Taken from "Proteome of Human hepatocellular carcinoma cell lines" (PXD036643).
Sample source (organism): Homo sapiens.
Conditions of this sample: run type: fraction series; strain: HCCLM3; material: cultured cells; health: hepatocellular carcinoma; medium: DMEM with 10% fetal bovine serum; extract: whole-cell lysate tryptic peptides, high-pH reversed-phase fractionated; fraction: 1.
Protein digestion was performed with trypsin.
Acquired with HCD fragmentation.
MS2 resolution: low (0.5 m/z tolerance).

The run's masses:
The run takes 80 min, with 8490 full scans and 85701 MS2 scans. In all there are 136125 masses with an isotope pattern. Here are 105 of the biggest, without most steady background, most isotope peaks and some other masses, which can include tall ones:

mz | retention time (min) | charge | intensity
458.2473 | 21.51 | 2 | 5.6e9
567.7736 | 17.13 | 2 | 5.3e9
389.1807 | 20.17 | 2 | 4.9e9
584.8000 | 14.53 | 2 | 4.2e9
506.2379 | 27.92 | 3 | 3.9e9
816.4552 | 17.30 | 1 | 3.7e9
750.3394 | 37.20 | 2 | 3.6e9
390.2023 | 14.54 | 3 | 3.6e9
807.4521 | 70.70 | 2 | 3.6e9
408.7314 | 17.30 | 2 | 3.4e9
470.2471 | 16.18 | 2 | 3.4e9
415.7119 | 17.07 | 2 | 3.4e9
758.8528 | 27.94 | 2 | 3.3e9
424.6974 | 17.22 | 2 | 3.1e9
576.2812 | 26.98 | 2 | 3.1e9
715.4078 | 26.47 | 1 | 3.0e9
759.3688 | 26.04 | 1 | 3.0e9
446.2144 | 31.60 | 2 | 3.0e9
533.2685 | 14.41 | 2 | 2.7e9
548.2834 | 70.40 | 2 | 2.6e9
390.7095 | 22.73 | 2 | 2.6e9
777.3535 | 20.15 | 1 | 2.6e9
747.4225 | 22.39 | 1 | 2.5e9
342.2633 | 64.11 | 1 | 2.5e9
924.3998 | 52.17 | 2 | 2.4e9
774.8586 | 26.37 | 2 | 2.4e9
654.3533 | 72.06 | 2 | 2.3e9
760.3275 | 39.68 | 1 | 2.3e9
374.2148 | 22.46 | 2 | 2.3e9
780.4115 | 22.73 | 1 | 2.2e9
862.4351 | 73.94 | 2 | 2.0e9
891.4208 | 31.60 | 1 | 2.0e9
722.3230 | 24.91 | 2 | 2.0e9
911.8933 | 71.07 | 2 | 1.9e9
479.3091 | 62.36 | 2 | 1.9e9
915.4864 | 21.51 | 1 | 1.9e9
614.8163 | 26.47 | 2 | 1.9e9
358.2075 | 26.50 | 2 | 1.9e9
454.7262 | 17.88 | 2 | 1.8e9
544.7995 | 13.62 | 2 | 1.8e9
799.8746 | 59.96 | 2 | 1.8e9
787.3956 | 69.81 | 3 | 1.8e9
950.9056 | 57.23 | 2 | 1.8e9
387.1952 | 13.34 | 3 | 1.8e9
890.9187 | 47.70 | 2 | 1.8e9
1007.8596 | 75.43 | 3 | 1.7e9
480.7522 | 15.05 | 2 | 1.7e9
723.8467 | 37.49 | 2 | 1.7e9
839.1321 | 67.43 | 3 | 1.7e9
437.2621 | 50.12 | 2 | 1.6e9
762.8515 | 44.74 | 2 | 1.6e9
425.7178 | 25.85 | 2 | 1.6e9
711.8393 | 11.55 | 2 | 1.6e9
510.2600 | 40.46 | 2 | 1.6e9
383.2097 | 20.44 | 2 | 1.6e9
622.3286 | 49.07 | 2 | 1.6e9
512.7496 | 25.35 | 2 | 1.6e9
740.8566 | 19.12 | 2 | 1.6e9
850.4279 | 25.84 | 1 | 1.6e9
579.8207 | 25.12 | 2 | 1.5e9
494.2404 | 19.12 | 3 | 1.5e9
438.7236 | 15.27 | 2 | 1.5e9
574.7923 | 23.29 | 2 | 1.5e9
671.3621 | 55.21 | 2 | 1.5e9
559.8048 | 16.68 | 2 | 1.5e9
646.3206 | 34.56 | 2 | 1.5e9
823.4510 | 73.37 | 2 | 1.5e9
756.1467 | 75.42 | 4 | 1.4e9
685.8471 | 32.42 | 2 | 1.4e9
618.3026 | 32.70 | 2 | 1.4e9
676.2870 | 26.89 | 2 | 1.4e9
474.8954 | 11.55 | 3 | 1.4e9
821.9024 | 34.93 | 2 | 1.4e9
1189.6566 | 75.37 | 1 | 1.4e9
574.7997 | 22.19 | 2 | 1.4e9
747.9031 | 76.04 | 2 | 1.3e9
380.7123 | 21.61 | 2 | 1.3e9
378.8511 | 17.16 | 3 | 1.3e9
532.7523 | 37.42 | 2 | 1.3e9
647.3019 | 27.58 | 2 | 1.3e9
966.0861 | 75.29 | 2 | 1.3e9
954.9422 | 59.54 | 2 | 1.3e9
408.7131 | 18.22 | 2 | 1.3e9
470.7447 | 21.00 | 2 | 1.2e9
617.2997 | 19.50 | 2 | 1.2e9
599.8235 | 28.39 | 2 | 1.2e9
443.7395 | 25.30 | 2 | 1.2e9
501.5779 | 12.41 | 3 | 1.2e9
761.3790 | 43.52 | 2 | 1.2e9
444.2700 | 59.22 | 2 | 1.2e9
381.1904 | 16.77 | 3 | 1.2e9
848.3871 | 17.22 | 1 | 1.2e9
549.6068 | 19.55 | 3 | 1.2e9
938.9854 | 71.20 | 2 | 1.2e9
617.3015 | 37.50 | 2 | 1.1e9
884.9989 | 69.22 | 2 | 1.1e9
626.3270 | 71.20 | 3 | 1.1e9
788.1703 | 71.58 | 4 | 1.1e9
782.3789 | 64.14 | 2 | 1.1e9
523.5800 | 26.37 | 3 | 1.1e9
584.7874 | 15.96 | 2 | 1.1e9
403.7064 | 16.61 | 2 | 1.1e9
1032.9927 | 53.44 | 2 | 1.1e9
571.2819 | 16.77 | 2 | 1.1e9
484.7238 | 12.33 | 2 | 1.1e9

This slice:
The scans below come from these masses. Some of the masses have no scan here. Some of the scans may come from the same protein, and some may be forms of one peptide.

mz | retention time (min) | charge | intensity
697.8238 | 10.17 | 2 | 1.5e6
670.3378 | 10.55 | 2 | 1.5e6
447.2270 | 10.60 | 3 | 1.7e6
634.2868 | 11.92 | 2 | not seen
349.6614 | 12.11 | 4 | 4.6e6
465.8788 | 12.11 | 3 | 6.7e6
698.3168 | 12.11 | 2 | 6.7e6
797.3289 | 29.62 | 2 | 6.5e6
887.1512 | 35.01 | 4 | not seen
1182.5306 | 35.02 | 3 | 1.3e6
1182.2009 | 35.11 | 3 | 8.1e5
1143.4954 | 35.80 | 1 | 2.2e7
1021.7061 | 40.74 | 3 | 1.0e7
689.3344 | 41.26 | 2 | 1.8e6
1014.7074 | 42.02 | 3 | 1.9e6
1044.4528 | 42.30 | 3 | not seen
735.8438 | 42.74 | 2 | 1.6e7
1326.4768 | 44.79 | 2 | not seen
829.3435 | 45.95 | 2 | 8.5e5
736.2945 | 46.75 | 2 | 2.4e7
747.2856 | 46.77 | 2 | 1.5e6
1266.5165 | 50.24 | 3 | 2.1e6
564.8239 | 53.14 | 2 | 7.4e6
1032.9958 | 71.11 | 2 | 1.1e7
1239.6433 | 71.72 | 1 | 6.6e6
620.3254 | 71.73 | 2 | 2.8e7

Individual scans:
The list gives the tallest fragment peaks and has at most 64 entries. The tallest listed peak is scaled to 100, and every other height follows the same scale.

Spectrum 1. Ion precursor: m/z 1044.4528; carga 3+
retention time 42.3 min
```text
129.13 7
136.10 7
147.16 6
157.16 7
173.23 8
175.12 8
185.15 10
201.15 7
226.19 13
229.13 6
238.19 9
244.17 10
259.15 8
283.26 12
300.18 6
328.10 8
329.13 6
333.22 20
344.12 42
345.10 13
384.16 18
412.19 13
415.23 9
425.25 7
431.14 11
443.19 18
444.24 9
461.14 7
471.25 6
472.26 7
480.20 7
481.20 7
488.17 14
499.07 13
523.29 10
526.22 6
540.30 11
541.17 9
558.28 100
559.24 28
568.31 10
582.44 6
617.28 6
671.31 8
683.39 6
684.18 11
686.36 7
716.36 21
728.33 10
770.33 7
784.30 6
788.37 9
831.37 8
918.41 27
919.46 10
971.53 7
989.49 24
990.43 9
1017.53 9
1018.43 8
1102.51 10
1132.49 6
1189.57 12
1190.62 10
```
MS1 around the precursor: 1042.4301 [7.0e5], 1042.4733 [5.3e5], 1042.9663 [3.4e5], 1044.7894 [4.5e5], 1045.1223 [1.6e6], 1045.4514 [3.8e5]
Suggested sequence: EESPMDVDQPSPSAQDTQSIASDGTPQGEK
Match probability: 90%
Lower-ranked matches: n/a
Source protein: E3 ubiquitin-protein ligase HUWE1 (HUWE1, Q7Z6Z7)
Peak annotations: 147.16 is y1 | 333.22 is y3 | 461.14 is y4 | 558.28 is y5 | 716.36 is y7 | 918.41 is y9 | 989.49 is y10 | 1102.51 is y11 | 1189.57 is y12 | 443.19 is b4 | 788.37 is b7 | 129.13 is y1-H2O | 540.30 is y5-H2O | 971.53 is y10-H2O | 328.10 is b3-H2O | 425.25 is b4-H2O | 671.31 is b6-H2O | 770.33 is b7-H2O | 415.23 is a4 | 559.24 is y5 M+1 | 919.46 is y9 M+1 | 990.43 is y10 M+1 | 1190.62 is y12 M+1

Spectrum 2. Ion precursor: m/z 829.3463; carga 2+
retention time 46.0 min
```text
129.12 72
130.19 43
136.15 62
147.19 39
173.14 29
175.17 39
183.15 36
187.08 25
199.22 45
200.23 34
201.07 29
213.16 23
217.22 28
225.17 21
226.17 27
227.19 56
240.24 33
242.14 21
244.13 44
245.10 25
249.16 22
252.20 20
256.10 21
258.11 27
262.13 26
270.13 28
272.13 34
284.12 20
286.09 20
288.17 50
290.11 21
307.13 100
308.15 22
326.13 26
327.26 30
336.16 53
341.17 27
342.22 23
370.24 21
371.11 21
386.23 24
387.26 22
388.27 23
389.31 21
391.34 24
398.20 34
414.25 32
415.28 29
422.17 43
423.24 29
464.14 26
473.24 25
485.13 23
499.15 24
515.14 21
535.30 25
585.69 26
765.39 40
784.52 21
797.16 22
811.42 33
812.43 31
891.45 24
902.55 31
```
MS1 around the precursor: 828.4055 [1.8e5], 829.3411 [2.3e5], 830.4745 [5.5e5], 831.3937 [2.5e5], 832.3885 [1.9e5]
Suggested sequence: ESAQC[+57.0215]VGDEFLN[+0.9840]C[+57.0215]K
Match probability: 99%
Lower-ranked matches: n/a
Source protein: Sorting nexin-8 (SNX8, Q9Y5X2)
Peak annotations: 147.19 is y1 | 307.13 is y2 | 422.17 is y3 | 535.30 is y4 | 811.42 is y6 | 217.22 is b2 | 288.17 is b3 | 129.12 is y1-H2O | 270.13 is b3-H2O | 398.20 is b4-H2O | 388.27 is a4

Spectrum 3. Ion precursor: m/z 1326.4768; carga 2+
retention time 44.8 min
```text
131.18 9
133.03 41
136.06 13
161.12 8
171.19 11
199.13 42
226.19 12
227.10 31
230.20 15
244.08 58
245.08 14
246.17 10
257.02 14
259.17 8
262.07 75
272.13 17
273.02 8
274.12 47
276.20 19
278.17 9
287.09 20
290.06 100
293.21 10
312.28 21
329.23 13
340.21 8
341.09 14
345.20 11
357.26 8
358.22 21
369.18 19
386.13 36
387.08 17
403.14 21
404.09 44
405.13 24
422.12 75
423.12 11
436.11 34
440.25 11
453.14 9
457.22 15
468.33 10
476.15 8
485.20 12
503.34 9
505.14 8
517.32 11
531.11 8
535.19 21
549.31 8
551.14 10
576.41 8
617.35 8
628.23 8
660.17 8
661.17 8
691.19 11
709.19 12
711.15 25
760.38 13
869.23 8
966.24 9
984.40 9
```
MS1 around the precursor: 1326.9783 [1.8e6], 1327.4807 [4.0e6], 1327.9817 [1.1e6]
Suggested sequence: VNDGVC[+57.0215]DC[+57.0215]C[+57.0215]DGTDEYNSGVIC[+57.0215]EN
Match probability: 90%
Lower-ranked matches: n/a
Source protein: Glucosidase 2 subunit beta (PRKCSH, P14314)
Peak annotations: 133.03 is y1 | 262.07 is y2 | 422.12 is y3 | 535.19 is y4 | 691.19 is y6 | 329.23 is b3 | 386.13 is b4 | 485.20 is b5 | 244.08 is y2-H2O | 404.09 is y3-H2O | 369.18 is b4-NH3 | 628.23 is b6-NH3 | 358.22 is a4 | 457.22 is a5 | 760.38 is b7 or y7-H2O | 136.06 is Imm-Y | 423.12 is y3 M+1

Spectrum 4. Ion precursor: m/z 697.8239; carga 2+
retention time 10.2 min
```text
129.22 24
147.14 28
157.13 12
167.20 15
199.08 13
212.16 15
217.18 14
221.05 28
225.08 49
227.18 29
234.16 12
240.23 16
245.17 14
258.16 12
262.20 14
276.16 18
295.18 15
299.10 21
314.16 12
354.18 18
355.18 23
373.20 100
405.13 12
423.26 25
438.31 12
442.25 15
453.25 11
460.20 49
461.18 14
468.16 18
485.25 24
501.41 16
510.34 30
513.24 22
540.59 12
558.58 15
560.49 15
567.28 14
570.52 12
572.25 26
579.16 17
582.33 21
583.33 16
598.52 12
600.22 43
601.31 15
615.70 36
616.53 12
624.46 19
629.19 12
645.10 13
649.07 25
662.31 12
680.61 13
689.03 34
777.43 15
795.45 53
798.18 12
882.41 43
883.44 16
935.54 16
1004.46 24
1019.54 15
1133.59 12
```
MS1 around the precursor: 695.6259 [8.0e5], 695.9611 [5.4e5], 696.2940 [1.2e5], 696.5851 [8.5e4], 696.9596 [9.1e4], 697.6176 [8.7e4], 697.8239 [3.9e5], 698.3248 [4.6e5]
Suggested sequence: FNGGHSPTHSPEK
Match probability: 99%
Lower-ranked matches: n/a
Source protein: CD2-associated protein (CD2AP, Q9Y5K6)
Peak annotations: 147.14 is y1 | 276.16 is y2 | 373.20 is y3 | 460.20 is y4 | 795.45 is y7 | 882.41 is y8 | 1019.54 is y9 | 510.34 is y9++ | 1133.59 is y11 | 567.28 is y11++ | 624.46 is y12++ | 262.20 is b2 | 513.24 is b5 | 600.22 is b6 | 935.54 is b9 | 258.16 is y2-H2O | 355.18 is y3-H2O | 777.43 is y7-H2O | 245.17 is b2-NH3 | 582.33 is b6-H2O | 1004.46 is b10-H2O | 234.16 is a2 | 485.25 is a5 | 572.25 is a6 | 689.03 is parent-H2O++ | 461.18 is y4 M+1 | 601.31 is b6 M+1 | 883.44 is y8 M+1

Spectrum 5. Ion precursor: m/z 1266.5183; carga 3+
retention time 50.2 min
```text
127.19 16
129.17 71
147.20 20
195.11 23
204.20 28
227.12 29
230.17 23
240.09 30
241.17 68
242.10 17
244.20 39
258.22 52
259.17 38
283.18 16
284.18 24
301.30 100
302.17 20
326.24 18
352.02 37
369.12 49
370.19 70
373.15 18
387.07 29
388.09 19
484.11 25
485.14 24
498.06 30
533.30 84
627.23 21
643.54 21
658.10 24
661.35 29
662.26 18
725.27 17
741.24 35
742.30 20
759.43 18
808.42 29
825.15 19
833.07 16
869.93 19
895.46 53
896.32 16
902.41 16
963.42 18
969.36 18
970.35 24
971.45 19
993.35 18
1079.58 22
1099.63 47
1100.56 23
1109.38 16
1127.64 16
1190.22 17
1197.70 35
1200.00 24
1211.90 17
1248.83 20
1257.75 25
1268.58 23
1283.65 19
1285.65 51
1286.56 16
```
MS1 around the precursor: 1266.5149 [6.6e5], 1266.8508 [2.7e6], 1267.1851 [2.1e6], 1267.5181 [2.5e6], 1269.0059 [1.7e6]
Suggested sequence: QEEEQDLDGEKGPSSEGPEEEDGEGFSFKYS[+79.9663]PGK
Match probability: 70%
Lower-ranked matches: QEEEQDLDGEKGPSSEGPEEEDGEGFS[+79.9663]FKYSPGK, probability 20%
Source protein: Matrix-remodeling-associated protein 7 (MXRA7, P84157)
Peak annotations (best match): 147.20 is y1 | 204.20 is y2 | 301.30 is y3 | 759.43 is y6 | 1197.70 is y10 | 258.22 is b2 | 129.17 is y1-H2O | 283.18 is y3-H2O | 533.30 is y5-H3PO4 | 895.46 is y8-H3PO4 | 1099.63 is y10-H3PO4 | 1285.65 is y12-H3PO4 | 643.54 is y12-H3PO4++ | 1079.58 is y20-H3PO4++ | 240.09 is b2-H2O | 241.17 is b2-NH3 | 627.23 is b5-NH3 | 1283.65 is b11-H2O | 230.17 is a2 | 370.19 is b3-NH3 or y4-H3PO4 | 896.32 is y8-H3PO4 M+1 | 1100.56 is y10-H3PO4 M+1 | 1286.56 is y12-H3PO4 M+1

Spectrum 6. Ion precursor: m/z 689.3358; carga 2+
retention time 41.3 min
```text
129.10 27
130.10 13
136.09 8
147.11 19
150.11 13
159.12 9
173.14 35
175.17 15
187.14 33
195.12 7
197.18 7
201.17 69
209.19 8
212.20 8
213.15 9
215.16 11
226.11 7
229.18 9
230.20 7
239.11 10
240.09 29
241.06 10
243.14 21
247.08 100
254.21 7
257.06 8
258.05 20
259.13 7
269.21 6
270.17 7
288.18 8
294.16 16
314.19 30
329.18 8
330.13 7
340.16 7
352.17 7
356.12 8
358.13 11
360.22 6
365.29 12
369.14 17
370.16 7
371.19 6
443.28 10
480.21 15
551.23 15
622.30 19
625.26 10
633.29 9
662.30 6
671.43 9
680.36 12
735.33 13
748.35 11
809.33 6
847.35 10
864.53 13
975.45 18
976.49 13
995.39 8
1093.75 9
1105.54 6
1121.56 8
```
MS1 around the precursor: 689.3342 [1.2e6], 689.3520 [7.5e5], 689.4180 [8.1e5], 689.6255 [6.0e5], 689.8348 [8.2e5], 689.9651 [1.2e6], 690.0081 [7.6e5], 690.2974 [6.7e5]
Suggested sequence: QQEQELAADAFK
Match probability: 99%
Lower-ranked matches: n/a
Source protein: Glucosidase 2 subunit beta (PRKCSH, P14314)
Peak annotations: 147.11 is y1 | 294.16 is y2 | 365.29 is y3 | 480.21 is y4 | 551.23 is y5 | 622.30 is y6 | 735.33 is y7 | 864.53 is y8 | 1121.56 is y10 | 257.06 is b2 | 129.10 is y1-H2O | 975.45 is y9-NH3 | 239.11 is b2-H2O | 240.09 is b2-NH3 | 369.14 is b3-NH3 | 625.26 is b5-H2O | 809.33 is b7-H2O | 995.39 is b9-H2O | 229.18 is a2 | 358.13 is a3 | 680.36 is parent-H2O++ | 976.49 is y9-NH3 M+1

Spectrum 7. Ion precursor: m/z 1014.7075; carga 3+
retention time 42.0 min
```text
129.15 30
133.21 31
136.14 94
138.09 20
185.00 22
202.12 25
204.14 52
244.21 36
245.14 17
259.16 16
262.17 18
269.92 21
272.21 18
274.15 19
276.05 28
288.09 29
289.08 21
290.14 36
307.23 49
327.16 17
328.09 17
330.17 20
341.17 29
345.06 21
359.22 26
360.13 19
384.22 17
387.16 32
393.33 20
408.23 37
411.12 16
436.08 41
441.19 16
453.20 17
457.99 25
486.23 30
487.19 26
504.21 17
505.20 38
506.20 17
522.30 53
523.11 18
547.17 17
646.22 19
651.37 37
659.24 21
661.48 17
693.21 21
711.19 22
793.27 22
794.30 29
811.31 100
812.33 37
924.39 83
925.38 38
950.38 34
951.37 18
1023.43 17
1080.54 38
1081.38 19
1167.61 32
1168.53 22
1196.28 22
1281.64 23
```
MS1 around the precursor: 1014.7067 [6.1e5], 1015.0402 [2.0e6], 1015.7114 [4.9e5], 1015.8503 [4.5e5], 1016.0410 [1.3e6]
Suggested sequence: VN[+0.9840]DGVC[+57.0215]DC[+57.0215]C[+57.0215]DGTDEYNSGVIC[+57.0215]ENTC[+57.0215]K
Match probability: 98%
Lower-ranked matches: n/a
Source protein: Glucosidase 2 subunit beta (PRKCSH, P14314)
Peak annotations: 307.23 is y2 | 408.23 is y3 | 522.30 is y4 | 651.37 is y5 | 811.31 is y6 | 924.39 is y7 | 1023.43 is y8 | 1080.54 is y9 | 1167.61 is y10 | 1281.64 is y11 | 330.17 is b3 | 387.16 is b4 | 486.23 is b5 | 646.22 is b6 | 129.15 is y1-H2O | 290.14 is y2-NH3 | 793.27 is y6-H2O | 794.30 is y6-NH3 | 359.22 is a4 | 1196.28 is b10 or b21++ | 136.14 is Imm-Y | 523.11 is y4 M+1 | 812.33 is y6 M+1 | 925.38 is y7 M+1 | 1168.53 is y10 M+1

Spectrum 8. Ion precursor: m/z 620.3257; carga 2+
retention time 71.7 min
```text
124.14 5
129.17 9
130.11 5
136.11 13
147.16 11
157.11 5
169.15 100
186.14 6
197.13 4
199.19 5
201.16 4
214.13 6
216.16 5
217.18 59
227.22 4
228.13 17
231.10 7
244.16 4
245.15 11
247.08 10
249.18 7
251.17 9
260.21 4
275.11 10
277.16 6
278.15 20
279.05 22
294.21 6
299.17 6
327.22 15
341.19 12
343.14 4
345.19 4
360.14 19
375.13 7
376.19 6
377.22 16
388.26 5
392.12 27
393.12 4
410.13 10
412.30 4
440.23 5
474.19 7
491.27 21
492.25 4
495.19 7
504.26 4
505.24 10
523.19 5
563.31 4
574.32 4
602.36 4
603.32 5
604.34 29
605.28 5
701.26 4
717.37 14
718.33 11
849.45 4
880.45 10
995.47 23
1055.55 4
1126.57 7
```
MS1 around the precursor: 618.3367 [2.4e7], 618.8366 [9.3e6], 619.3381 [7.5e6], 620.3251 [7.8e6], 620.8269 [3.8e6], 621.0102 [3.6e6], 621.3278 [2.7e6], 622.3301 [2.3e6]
Suggested sequence: LMDYILNVMK
Match probability: 99%
Lower-ranked matches: n/a
Source protein: E3 ubiquitin-protein ligase HUWE1 (HUWE1, Q7Z6Z7)
Peak annotations: 147.16 is y1 | 278.15 is y2 | 377.22 is y3 | 491.27 is y4 | 604.34 is y5 | 717.37 is y6 | 880.45 is y7 | 995.47 is y8 | 1126.57 is y9 | 245.15 is b2 | 360.14 is b3 | 523.19 is b4 | 129.17 is y1-H2O | 260.21 is y2-H2O | 474.19 is y4-NH3 | 227.22 is b2-H2O | 228.13 is b2-NH3 | 343.14 is b3-NH3 | 505.24 is b4-H2O | 217.18 is a2 | 495.19 is a4 | 136.11 is Imm-Y | 492.25 is y4 M+1 | 605.28 is y5 M+1

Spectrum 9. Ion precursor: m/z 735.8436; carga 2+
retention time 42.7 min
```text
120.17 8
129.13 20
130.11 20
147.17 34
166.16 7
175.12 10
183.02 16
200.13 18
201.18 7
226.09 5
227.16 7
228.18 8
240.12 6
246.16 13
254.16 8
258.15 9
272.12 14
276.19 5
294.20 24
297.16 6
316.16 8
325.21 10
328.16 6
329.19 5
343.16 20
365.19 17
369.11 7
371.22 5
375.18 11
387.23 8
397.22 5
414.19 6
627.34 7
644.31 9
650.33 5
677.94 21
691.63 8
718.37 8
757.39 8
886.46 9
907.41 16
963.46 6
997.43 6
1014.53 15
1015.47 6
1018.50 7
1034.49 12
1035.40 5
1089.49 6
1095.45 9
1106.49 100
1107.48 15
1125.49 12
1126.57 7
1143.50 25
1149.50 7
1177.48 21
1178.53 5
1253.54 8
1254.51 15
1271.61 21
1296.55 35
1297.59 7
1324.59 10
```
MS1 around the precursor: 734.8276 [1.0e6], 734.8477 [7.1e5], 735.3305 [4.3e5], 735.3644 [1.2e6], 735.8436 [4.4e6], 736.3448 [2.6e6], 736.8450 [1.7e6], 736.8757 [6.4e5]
Against scan 6, the neutral mass is about 93.02 Da heavier. Shared peaks include scan 6's y1, y2 and y3. Moved by the same mass: scan 6's y5 to 644.31 (y6 here).
Suggested sequence: AQQEQELAADAFK, carrying a sodium ion in place of a proton (+21.982 Da) at an undetermined site
Match probability: 90%
Lower-ranked matches: n/a
Source protein: Glucosidase 2 subunit beta (PRKCSH, P14314)
Peak annotations: 147.17 is y1 | 294.20 is y2 | 365.19 is y3 | 644.31 is y6 | 757.39 is y7 | 886.46 is y8 | 1014.53 is y9 | 1143.50 is y10 | 1271.61 is y11 | 200.13 is b2 | 328.16 is b3 | 1106.49 is b10 | 1177.48 is b11 | 1324.59 is b12 | 129.13 is y1-H2O | 276.19 is y2-H2O | 997.43 is y9-NH3 | 1125.49 is y10-H2O | 1253.54 is y11-H2O | 1254.51 is y11-NH3 | 183.02 is b2-NH3 | 1089.49 is b10-NH3 | 1149.50 is a11 | 1296.55 is a12 | 120.17 is Imm-F | 1015.47 is y9 M+1 | 1107.48 is b10 M+1 | 1178.53 is b11 M+1

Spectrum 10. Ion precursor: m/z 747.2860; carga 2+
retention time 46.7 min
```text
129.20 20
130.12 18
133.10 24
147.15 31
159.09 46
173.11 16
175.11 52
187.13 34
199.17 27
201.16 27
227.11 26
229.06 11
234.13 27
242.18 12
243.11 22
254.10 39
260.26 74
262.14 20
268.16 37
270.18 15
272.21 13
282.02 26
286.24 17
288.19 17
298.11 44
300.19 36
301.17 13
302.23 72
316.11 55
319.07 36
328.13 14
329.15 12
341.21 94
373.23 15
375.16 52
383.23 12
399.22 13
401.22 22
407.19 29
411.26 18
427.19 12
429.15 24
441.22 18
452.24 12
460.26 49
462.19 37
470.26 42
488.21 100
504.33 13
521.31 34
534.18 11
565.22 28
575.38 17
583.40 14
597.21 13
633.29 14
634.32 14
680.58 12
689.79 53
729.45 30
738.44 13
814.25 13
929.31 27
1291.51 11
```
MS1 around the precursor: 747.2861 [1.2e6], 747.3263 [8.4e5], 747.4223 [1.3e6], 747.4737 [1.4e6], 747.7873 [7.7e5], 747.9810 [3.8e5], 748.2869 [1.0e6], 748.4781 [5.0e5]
Suggested sequence: DLSMSEEDQMMR, carrying a sodium ion in place of a proton (+21.982 Da) at an undetermined site
Match probability: 90%
Lower-ranked matches: n/a
Source protein: E3 ubiquitin-protein ligase HUWE1 (HUWE1, Q7Z6Z7)
Peak annotations: 175.11 is y1 | 565.22 is y4 | 633.29 is y10++ | 689.79 is y11++ | 229.06 is b2 | 316.11 is b3 | 534.18 is b5 | 814.25 is b7 | 929.31 is b8 | 298.11 is b3-H2O | 429.15 is b4-H2O | 201.16 is a2 | 288.19 is a3 or y2-H2O | 738.44 is parent-H2O++

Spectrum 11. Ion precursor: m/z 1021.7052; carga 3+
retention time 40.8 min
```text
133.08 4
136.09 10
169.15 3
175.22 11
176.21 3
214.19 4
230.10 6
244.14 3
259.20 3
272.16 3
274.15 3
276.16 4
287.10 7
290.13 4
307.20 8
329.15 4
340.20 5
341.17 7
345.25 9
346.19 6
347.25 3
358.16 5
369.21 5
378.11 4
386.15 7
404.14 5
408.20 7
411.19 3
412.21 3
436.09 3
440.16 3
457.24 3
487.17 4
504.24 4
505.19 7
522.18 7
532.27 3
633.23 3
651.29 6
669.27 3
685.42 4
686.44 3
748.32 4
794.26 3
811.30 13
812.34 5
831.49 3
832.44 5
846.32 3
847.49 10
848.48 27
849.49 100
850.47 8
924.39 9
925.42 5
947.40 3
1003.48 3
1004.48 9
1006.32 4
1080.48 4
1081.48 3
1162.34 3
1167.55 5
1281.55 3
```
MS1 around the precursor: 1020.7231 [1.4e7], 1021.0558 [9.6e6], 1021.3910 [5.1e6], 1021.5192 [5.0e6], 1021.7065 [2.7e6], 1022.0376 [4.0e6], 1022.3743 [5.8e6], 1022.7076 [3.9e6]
Suggested sequence: unknown

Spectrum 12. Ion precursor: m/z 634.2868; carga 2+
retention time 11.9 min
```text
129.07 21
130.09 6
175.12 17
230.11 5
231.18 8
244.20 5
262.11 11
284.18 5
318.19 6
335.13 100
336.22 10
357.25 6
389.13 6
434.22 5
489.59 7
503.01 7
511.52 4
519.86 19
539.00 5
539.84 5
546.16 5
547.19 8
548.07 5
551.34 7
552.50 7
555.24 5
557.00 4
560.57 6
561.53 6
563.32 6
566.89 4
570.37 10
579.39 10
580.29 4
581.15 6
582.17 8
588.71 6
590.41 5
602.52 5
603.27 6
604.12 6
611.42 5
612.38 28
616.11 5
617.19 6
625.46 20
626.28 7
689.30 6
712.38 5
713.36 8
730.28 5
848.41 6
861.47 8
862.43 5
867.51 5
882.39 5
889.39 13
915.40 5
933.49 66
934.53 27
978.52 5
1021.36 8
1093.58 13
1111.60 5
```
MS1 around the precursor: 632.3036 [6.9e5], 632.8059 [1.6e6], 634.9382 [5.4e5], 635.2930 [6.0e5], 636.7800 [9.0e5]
Suggested sequence: KTPTEAPADC[+57.0215]R with a sodium ion in place of a proton (+21.982 Da); the site is not settled
Match probability: 90%
Lower-ranked matches: n/a
Source protein: E3 ubiquitin-protein ligase HUWE1 (HUWE1, Q7Z6Z7)
Peak annotations: 175.12 is y1 | 335.13 is y2 | 689.30 is y6 | 519.86 is y9++ | 570.37 is y10++ | 230.11 is b2 | 579.39 is b5 | 933.49 is b9 | 1093.58 is b10 | 318.19 is y2-NH3 | 1021.36 is y9-NH3 | 915.40 is b9-H2O | 551.34 is a5 | 625.46 is parent-H2O++ | 580.29 is b5 M+1 | 934.53 is b9 M+1

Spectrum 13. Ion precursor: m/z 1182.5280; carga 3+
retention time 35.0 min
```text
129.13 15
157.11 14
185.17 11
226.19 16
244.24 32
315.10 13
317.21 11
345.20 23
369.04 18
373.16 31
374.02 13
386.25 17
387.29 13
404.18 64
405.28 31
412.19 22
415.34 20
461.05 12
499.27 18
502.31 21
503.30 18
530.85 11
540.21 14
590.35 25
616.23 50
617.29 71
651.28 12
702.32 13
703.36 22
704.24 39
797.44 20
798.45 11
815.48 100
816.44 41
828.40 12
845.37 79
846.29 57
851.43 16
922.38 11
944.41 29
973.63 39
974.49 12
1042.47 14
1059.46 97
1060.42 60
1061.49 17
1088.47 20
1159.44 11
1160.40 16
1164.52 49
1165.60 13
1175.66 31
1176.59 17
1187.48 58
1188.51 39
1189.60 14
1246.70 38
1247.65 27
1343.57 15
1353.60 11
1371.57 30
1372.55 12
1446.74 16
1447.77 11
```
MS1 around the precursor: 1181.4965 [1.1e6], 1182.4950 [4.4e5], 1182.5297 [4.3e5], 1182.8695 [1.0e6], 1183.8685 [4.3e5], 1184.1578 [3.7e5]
Suggested sequence: REESPMDVDQPSPSAQDTQ[+0.9840]SIASDGTPQGEKEK
Match probability: 35%
Lower-ranked matches: REESPMDVDQPSPSAQ[+0.9840]DTQSIASDGTPQGEKEK, probability 25%; REESPMDVDQ[+0.9840]PSPSAQDTQSIASDGTPQGEKEK, probability 10%; REESPMDVDQPSPSAQDTQSIASDGTPQ[+0.9840]GEKEK, probability 5%
Source protein: E3 ubiquitin-protein ligase HUWE1 (HUWE1, Q7Z6Z7), if the peptide is right
Peak annotations (best match): 404.18 is y3 | 590.35 is y5 | 815.48 is y7 | 973.63 is y9 | 1088.47 is y10 | 1175.66 is y11 | 1246.70 is y12 | 1446.74 is y14 | 415.34 is b3 | 502.31 is b4 | 845.37 is b7 | 944.41 is b8 | 1059.46 is b9 | 1187.48 is b10 | 1371.57 is b12 | 386.25 is y3-H2O | 797.44 is y7-H2O | 828.40 is b7-NH3 | 1042.47 is b9-NH3 | 1353.60 is b12-H2O | 702.32 is a6 | 1343.57 is a12 | 129.13 is a1 or y1-H2O | 816.44 is y7 M+1 | 974.49 is y9 M+1 | 1060.42 is b9 M+1 | 1176.59 is y11 M+1 | 1188.51 is b10 M+1 | 1247.65 is y12 M+1 | 1372.55 is b12 M+1 | 1447.77 is y14 M+1

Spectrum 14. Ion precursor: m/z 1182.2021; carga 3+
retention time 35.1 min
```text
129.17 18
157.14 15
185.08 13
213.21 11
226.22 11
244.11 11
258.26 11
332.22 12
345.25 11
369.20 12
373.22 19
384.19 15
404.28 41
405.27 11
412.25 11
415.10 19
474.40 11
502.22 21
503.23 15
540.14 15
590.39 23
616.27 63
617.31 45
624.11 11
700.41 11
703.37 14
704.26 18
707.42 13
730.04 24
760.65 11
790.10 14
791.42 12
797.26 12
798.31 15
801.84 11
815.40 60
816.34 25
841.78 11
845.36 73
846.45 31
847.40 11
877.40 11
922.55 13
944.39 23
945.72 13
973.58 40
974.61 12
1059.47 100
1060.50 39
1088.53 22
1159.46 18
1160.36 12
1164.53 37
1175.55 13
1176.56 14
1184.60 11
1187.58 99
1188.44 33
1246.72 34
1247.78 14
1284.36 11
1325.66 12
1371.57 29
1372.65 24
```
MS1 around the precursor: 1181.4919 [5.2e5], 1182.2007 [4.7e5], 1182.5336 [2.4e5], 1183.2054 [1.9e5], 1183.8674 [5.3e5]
Suggested sequence: REESPMDVDQPSPSAQDTQSIASDGTPQGEKEK
Match probability: 99%
Lower-ranked matches: n/a
Source protein: E3 ubiquitin-protein ligase HUWE1 (HUWE1, Q7Z6Z7)
Peak annotations: 404.28 is y3 | 590.39 is y5 | 815.40 is y7 | 973.58 is y9 | 1088.53 is y10 | 1175.55 is y11 | 1246.72 is y12 | 415.10 is b3 | 502.22 is b4 | 845.36 is b7 | 944.39 is b8 | 1059.47 is b9 | 1187.58 is b10 | 1371.57 is b12 | 700.41 is y6-H2O | 129.17 is a1 or y1-H2O | 405.27 is y3 M+1 | 816.34 is y7 M+1 | 846.45 is b7 M+1 | 974.61 is y9 M+1 | 1060.50 is b9 M+1 | 1188.44 is b10 M+1 | 1247.78 is y12 M+1 | 1372.65 is b12 M+1

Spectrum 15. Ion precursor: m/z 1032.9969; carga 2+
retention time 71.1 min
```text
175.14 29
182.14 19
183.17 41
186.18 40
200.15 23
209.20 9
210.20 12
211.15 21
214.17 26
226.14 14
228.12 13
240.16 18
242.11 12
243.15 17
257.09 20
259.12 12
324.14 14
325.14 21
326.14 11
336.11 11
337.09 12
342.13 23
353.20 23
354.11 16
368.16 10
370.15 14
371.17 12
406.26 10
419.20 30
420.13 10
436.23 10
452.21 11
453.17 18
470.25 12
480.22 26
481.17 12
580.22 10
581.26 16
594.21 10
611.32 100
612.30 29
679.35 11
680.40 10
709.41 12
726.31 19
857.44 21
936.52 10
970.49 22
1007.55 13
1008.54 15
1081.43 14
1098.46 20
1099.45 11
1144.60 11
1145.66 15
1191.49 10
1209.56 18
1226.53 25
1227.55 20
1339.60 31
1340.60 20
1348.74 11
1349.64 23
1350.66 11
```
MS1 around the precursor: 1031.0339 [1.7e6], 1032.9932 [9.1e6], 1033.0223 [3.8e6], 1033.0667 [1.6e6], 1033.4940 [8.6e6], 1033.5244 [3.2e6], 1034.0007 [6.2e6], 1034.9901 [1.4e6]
Suggested sequence: QVNQQQLQQLMDMGFTR
Match probability: 99%
Lower-ranked matches: n/a
Source protein: E3 ubiquitin-protein ligase HUWE1 (HUWE1, Q7Z6Z7)
Peak annotations: 175.14 is y1 | 480.22 is y4 | 611.32 is y5 | 857.44 is y7 | 970.49 is y8 | 1098.46 is y9 | 1226.53 is y10 | 1339.60 is y11 | 228.12 is b2 | 342.13 is b3 | 470.25 is b4 | 259.12 is y2-NH3 | 594.21 is y5-NH3 | 1081.43 is y9-NH3 | 211.15 is b2-NH3 | 324.14 is b3-H2O | 325.14 is b3-NH3 | 452.21 is b4-H2O | 453.17 is b4-NH3 | 580.22 is b5-H2O | 581.26 is b5-NH3 | 1191.49 is b10-NH3 | 200.15 is a2 | 726.31 is y6 or b6 | 612.30 is y5 M+1 | 1099.45 is y9 M+1 | 1227.55 is y10 M+1 | 1340.60 is y11 M+1

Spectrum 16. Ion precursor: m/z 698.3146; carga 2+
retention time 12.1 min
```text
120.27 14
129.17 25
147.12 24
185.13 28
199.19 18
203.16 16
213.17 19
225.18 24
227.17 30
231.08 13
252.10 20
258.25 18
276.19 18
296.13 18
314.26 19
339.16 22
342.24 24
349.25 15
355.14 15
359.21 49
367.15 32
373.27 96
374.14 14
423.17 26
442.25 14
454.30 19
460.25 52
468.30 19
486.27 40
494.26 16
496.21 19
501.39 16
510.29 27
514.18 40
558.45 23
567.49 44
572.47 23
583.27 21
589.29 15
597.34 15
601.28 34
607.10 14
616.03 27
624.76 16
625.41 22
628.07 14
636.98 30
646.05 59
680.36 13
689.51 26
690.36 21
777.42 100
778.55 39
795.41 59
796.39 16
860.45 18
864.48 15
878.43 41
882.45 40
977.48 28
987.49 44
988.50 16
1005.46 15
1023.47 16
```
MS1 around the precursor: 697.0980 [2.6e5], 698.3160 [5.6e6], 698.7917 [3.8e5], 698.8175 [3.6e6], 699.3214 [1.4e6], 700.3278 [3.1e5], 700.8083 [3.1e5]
Against scan 4, this peptide measures about 0.98 Da heavier. Recurring here: that scan's y2, y3, y4, y7, y8, y9++, y11++ and y12++.
Suggested sequence: FN[+0.9840]GGHSPTHSPEK
Match probability: 98%
Lower-ranked matches: n/a
Source protein: CD2-associated protein (CD2AP, Q9Y5K6)
Peak annotations: 147.12 is y1 | 276.19 is y2 | 373.27 is y3 | 460.25 is y4 | 597.34 is y5 | 795.41 is y7 | 882.45 is y8 | 510.29 is y9++ | 567.49 is y11++ | 624.76 is y12++ | 514.18 is b5 | 601.28 is b6 | 1023.47 is b10 | 129.17 is y1-H2O | 359.21 is b4-H2O | 496.21 is b5-H2O | 583.27 is b6-H2O | 1005.46 is b10-H2O | 349.25 is a4 | 680.36 is y6-H2O or b7-H2O | 689.51 is parent-H2O++ | 374.14 is y3 M+1 | 796.39 is y7 M+1

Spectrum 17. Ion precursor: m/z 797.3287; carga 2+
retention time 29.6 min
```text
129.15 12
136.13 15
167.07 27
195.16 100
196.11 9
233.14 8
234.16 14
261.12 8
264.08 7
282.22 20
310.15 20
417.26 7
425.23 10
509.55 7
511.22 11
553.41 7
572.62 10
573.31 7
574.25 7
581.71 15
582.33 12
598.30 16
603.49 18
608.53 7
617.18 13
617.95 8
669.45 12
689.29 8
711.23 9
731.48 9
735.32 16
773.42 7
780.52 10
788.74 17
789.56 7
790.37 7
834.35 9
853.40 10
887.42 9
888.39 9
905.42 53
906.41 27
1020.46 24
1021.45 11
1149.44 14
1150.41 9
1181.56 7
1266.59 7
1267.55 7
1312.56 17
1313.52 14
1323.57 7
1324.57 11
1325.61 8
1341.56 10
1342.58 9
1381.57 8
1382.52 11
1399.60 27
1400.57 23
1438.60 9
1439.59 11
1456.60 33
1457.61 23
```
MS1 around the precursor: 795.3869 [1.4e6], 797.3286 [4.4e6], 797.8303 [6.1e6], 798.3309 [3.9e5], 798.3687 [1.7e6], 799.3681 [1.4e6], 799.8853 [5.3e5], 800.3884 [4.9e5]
Suggested sequence: HGSYEDAVHSGALND with a sodium ion in place of a proton (+21.982 Da) (unlocalised)
Match probability: 90%
Lower-ranked matches: n/a
Source protein: T-complex protein 1 subunit alpha (TCP1, P17987)
Peak annotations: 511.22 is y5 | 598.30 is y6 | 735.32 is y7 | 834.35 is y8 | 905.42 is y9 | 1020.46 is y10 | 1149.44 is y11 | 1312.56 is y12 | 1399.60 is y13 | 1456.60 is y14 | 195.16 is b2 | 282.22 is b3 | 574.25 is b5 | 689.29 is b6 | 1324.57 is b13 | 887.42 is y9-H2O | 1381.57 is y13-H2O | 1439.59 is y14-NH3 | 264.08 is b3-H2O | 167.07 is a2 | 417.26 is a4 | 1438.60 is b14 or y14-H2O | 136.13 is Imm-Y | 906.41 is y9 M+1 | 1021.45 is y10 M+1 | 1150.41 is y11 M+1 | 1313.52 is y12 M+1 | 1325.61 is b13 M+1 | 1400.57 is y13 M+1 | 1457.61 is y14 M+1

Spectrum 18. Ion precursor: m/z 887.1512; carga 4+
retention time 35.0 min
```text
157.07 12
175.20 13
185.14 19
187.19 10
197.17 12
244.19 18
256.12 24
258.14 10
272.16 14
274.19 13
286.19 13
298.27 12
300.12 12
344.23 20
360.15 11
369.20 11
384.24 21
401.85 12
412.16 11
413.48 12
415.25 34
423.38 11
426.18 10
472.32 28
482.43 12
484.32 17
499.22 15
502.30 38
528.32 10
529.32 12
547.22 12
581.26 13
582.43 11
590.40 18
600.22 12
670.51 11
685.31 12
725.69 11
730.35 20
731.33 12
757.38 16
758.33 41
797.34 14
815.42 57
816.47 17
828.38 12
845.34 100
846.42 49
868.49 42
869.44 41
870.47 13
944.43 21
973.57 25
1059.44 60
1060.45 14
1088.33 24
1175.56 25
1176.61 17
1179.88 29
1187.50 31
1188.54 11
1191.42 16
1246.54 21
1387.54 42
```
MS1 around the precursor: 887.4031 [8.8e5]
Suggested sequence: REESPMDVDQPSPSAQDTQSIASDGTPQGEKEK at M+1
Match probability: 80%
Lower-ranked matches: n/a
Source protein: E3 ubiquitin-protein ligase HUWE1 (HUWE1, Q7Z6Z7), if the peptide is right
Peak annotations: 590.40 is y5 | 815.42 is y7 | 973.57 is y9 | 1175.56 is y11 | 1246.54 is y12 | 1179.88 is y23++ | 286.19 is b2 | 415.25 is b3 | 502.30 is b4 | 300.12 is b5++ | 730.35 is b6 | 845.34 is b7 | 423.38 is b7++ | 944.43 is b8 | 1059.44 is b9 | 1187.50 is b10 | 581.26 is b5-H2O | 828.38 is b7-NH3 | 258.14 is a2 or y2-H2O | 731.33 is b6 M+1 | 816.47 is y7 M+1 | 846.42 is b7 M+1 | 1060.45 is b9 M+1 | 1176.61 is y11 M+1 | 1188.54 is b10 M+1

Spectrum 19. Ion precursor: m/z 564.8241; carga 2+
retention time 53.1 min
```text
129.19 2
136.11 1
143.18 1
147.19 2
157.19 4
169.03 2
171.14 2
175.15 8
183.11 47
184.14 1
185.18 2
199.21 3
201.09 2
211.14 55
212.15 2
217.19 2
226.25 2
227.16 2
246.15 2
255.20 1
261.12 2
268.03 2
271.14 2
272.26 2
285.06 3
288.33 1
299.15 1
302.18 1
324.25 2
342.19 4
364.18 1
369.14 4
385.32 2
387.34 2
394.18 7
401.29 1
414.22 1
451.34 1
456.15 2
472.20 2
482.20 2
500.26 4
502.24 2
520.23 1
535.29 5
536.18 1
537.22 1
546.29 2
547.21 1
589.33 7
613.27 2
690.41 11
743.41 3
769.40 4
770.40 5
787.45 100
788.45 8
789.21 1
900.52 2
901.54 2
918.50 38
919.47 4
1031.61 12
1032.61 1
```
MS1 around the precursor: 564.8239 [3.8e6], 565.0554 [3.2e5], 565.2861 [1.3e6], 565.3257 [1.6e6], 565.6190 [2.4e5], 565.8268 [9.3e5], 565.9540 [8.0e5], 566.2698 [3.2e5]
Suggested sequence: PLMPTSTILR
Match probability: 99%
Lower-ranked matches: n/a
Source protein: E3 ubiquitin-protein ligase HUWE1 (HUWE1, Q7Z6Z7)
Peak annotations: 175.15 is y1 | 502.24 is y4 | 589.33 is y5 | 690.41 is y6 | 787.45 is y7 | 394.18 is y7++ | 918.50 is y8 | 1031.61 is y9 | 211.14 is b2 | 342.19 is b3 | 157.19 is y1-H2O | 271.14 is y2-NH3 | 769.40 is y7-H2O | 770.40 is y7-NH3 | 901.54 is y8-NH3 | 183.11 is a2 | 788.45 is y7 M+1 | 919.47 is y8 M+1 | 1032.61 is y9 M+1

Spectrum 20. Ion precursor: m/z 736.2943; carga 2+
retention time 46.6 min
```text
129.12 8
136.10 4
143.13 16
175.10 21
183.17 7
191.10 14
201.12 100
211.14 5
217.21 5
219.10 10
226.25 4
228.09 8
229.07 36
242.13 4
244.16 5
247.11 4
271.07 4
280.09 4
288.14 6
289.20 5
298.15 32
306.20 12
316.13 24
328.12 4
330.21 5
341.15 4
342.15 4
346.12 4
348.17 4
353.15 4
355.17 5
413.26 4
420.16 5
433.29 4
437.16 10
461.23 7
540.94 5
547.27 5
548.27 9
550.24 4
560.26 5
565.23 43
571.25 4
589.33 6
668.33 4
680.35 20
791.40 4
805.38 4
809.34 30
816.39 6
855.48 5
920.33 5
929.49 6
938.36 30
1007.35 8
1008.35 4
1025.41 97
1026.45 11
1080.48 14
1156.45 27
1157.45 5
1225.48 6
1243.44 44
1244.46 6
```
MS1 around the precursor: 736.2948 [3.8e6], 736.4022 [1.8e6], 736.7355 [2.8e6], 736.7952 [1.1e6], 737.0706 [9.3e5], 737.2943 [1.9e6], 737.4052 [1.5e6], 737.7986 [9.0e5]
Relative to scan 10, this peptide measures about 21.98 Da lighter. The peaks in common include that scan's b2, b3, y1 and y4.
Suggested sequence: DLSMSEEDQMMR
Match probability: 99%
Lower-ranked matches: n/a
Source protein: E3 ubiquitin-protein ligase HUWE1 (HUWE1, Q7Z6Z7)
Peak annotations: 175.10 is y1 | 306.20 is y2 | 437.16 is y3 | 565.23 is y4 | 680.35 is y5 | 809.34 is y6 | 938.36 is y7 | 1025.41 is y8 | 1156.45 is y9 | 1243.44 is y10 | 229.07 is b2 | 316.13 is b3 | 420.16 is y3-NH3 | 547.27 is y4-H2O | 548.27 is y4-NH3 | 920.33 is y7-H2O | 1225.48 is y10-H2O | 211.14 is b2-H2O | 298.15 is b3-H2O | 201.12 is a2 | 1026.45 is y8 M+1 | 1157.45 is y9 M+1 | 1244.46 is y10 M+1

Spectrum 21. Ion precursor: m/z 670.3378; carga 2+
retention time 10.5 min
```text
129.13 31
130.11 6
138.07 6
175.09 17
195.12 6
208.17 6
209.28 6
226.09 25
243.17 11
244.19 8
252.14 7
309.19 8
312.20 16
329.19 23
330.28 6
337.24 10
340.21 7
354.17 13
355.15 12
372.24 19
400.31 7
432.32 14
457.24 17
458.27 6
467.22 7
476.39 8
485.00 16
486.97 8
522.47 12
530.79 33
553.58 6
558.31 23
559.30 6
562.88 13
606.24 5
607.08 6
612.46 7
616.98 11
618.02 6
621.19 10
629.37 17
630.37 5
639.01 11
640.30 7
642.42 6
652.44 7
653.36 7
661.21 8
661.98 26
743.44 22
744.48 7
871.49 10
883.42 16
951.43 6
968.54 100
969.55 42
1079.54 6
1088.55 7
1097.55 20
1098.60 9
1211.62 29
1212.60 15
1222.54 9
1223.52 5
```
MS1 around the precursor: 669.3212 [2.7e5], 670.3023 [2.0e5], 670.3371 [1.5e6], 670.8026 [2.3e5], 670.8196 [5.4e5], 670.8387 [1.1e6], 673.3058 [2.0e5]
Suggested sequence: KNEPQNATGAPGR
Match probability: 99%
Lower-ranked matches: n/a
Source protein: Ras-related protein Rab-5C (RAB5C, P51148)
Peak annotations: 175.09 is y1 | 329.19 is y3 | 400.31 is y4 | 457.24 is y5 | 558.31 is y6 | 629.37 is y7 | 743.44 is y8 | 871.49 is y9 | 968.54 is y10 | 485.00 is y10++ | 1097.55 is y11 | 1211.62 is y12 | 606.24 is y12++ | 243.17 is b2 | 372.24 is b3 | 883.42 is b8 | 312.20 is y3-NH3 | 951.43 is y10-NH3 | 1079.54 is y11-H2O | 226.09 is b2-NH3 | 354.17 is b3-H2O | 661.21 is parent-H2O++ | 458.27 is y5 M+1 | 559.30 is y6 M+1 | 630.37 is y7 M+1 | 744.48 is y8 M+1 | 969.55 is y10 M+1 | 1098.60 is y11 M+1 | 1212.60 is y12 M+1

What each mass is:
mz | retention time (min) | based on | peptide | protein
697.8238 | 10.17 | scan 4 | FNGGHSPTHSPEK | CD2AP
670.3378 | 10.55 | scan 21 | KNEPQNATGAPGR | RAB5C
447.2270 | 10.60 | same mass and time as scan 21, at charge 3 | KNEPQNATGAPGR | RAB5C
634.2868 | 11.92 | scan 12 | KTPTEAPADC[+57.0215]R, carrying a sodium ion in place of a proton (+21.982 Da) at an undetermined site | HUWE1
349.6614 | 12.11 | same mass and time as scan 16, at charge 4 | FN[+0.9840]GGHSPTHSPEK | CD2AP
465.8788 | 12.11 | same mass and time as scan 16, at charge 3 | FN[+0.9840]GGHSPTHSPEK | CD2AP
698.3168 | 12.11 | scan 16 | FN[+0.9840]GGHSPTHSPEK | CD2AP
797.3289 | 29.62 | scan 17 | HGSYEDAVHSGALND plus a sodium ion in place of a proton (+21.982 Da), site not determined | TCP1
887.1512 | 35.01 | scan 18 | REESPMDVDQPSPSAQDTQSIASDGTPQGEKEK at M+1 (uncertain) | HUWE1, if the peptide is right
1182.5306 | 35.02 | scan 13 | REESPMDVDQPSPSAQDTQ[+0.9840]SIASDGTPQGEKEK (only a guess) | HUWE1, if the peptide is right
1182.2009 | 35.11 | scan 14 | REESPMDVDQPSPSAQDTQSIASDGTPQGEKEK | HUWE1
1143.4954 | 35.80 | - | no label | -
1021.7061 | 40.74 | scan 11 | no label | -
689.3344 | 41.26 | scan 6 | QQEQELAADAFK | PRKCSH
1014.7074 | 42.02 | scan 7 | VN[+0.9840]DGVC[+57.0215]DC[+57.0215]C[+57.0215]DGTDEYNSGVIC[+57.0215]ENTC[+57.0215]K | PRKCSH
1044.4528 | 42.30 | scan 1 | EESPMDVDQPSPSAQDTQSIASDGTPQGEK | HUWE1
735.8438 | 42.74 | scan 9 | AQQEQELAADAFK + a sodium ion in place of a proton (+21.982 Da) (site open) | PRKCSH
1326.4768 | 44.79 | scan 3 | VNDGVC[+57.0215]DC[+57.0215]C[+57.0215]DGTDEYNSGVIC[+57.0215]EN | PRKCSH
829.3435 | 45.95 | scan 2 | ESAQC[+57.0215]VGDEFLN[+0.9840]C[+57.0215]K | SNX8
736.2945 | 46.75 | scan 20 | DLSMSEEDQMMR | HUWE1
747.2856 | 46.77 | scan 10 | DLSMSEEDQMMR with a sodium ion in place of a proton (+21.982 Da); the site is not settled | HUWE1
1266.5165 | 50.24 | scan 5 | QEEEQDLDGEKGPSSEGPEEEDGEGFSFKYS[+79.9663]PGK (site uncertain) | MXRA7
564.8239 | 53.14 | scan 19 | PLMPTSTILR | HUWE1
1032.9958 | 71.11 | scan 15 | QVNQQQLQQLMDMGFTR | HUWE1
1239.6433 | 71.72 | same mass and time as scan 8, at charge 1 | LMDYILNVMK | HUWE1
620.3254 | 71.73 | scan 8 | LMDYILNVMK | HUWE1

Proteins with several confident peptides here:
- Scans 1, 8, 10, 12, 14, 15, 19 and 20: 7 peptides of E3 ubiquitin-protein ligase HUWE1 (HUWE1, Q7Z6Z7). These scans cover residues 10-20, 766-775, 1316-1332, 1366-1377, 2064-2073 and 3805-3837 of its 4374 residues. Scans 13 and 18 may belong here too.
- Scans 3, 6, 7 and 9: 4 peptides of Glucosidase 2 subunit beta (PRKCSH, P14314). These scans cover residues 92-117 and 207-219 of its 528 residues.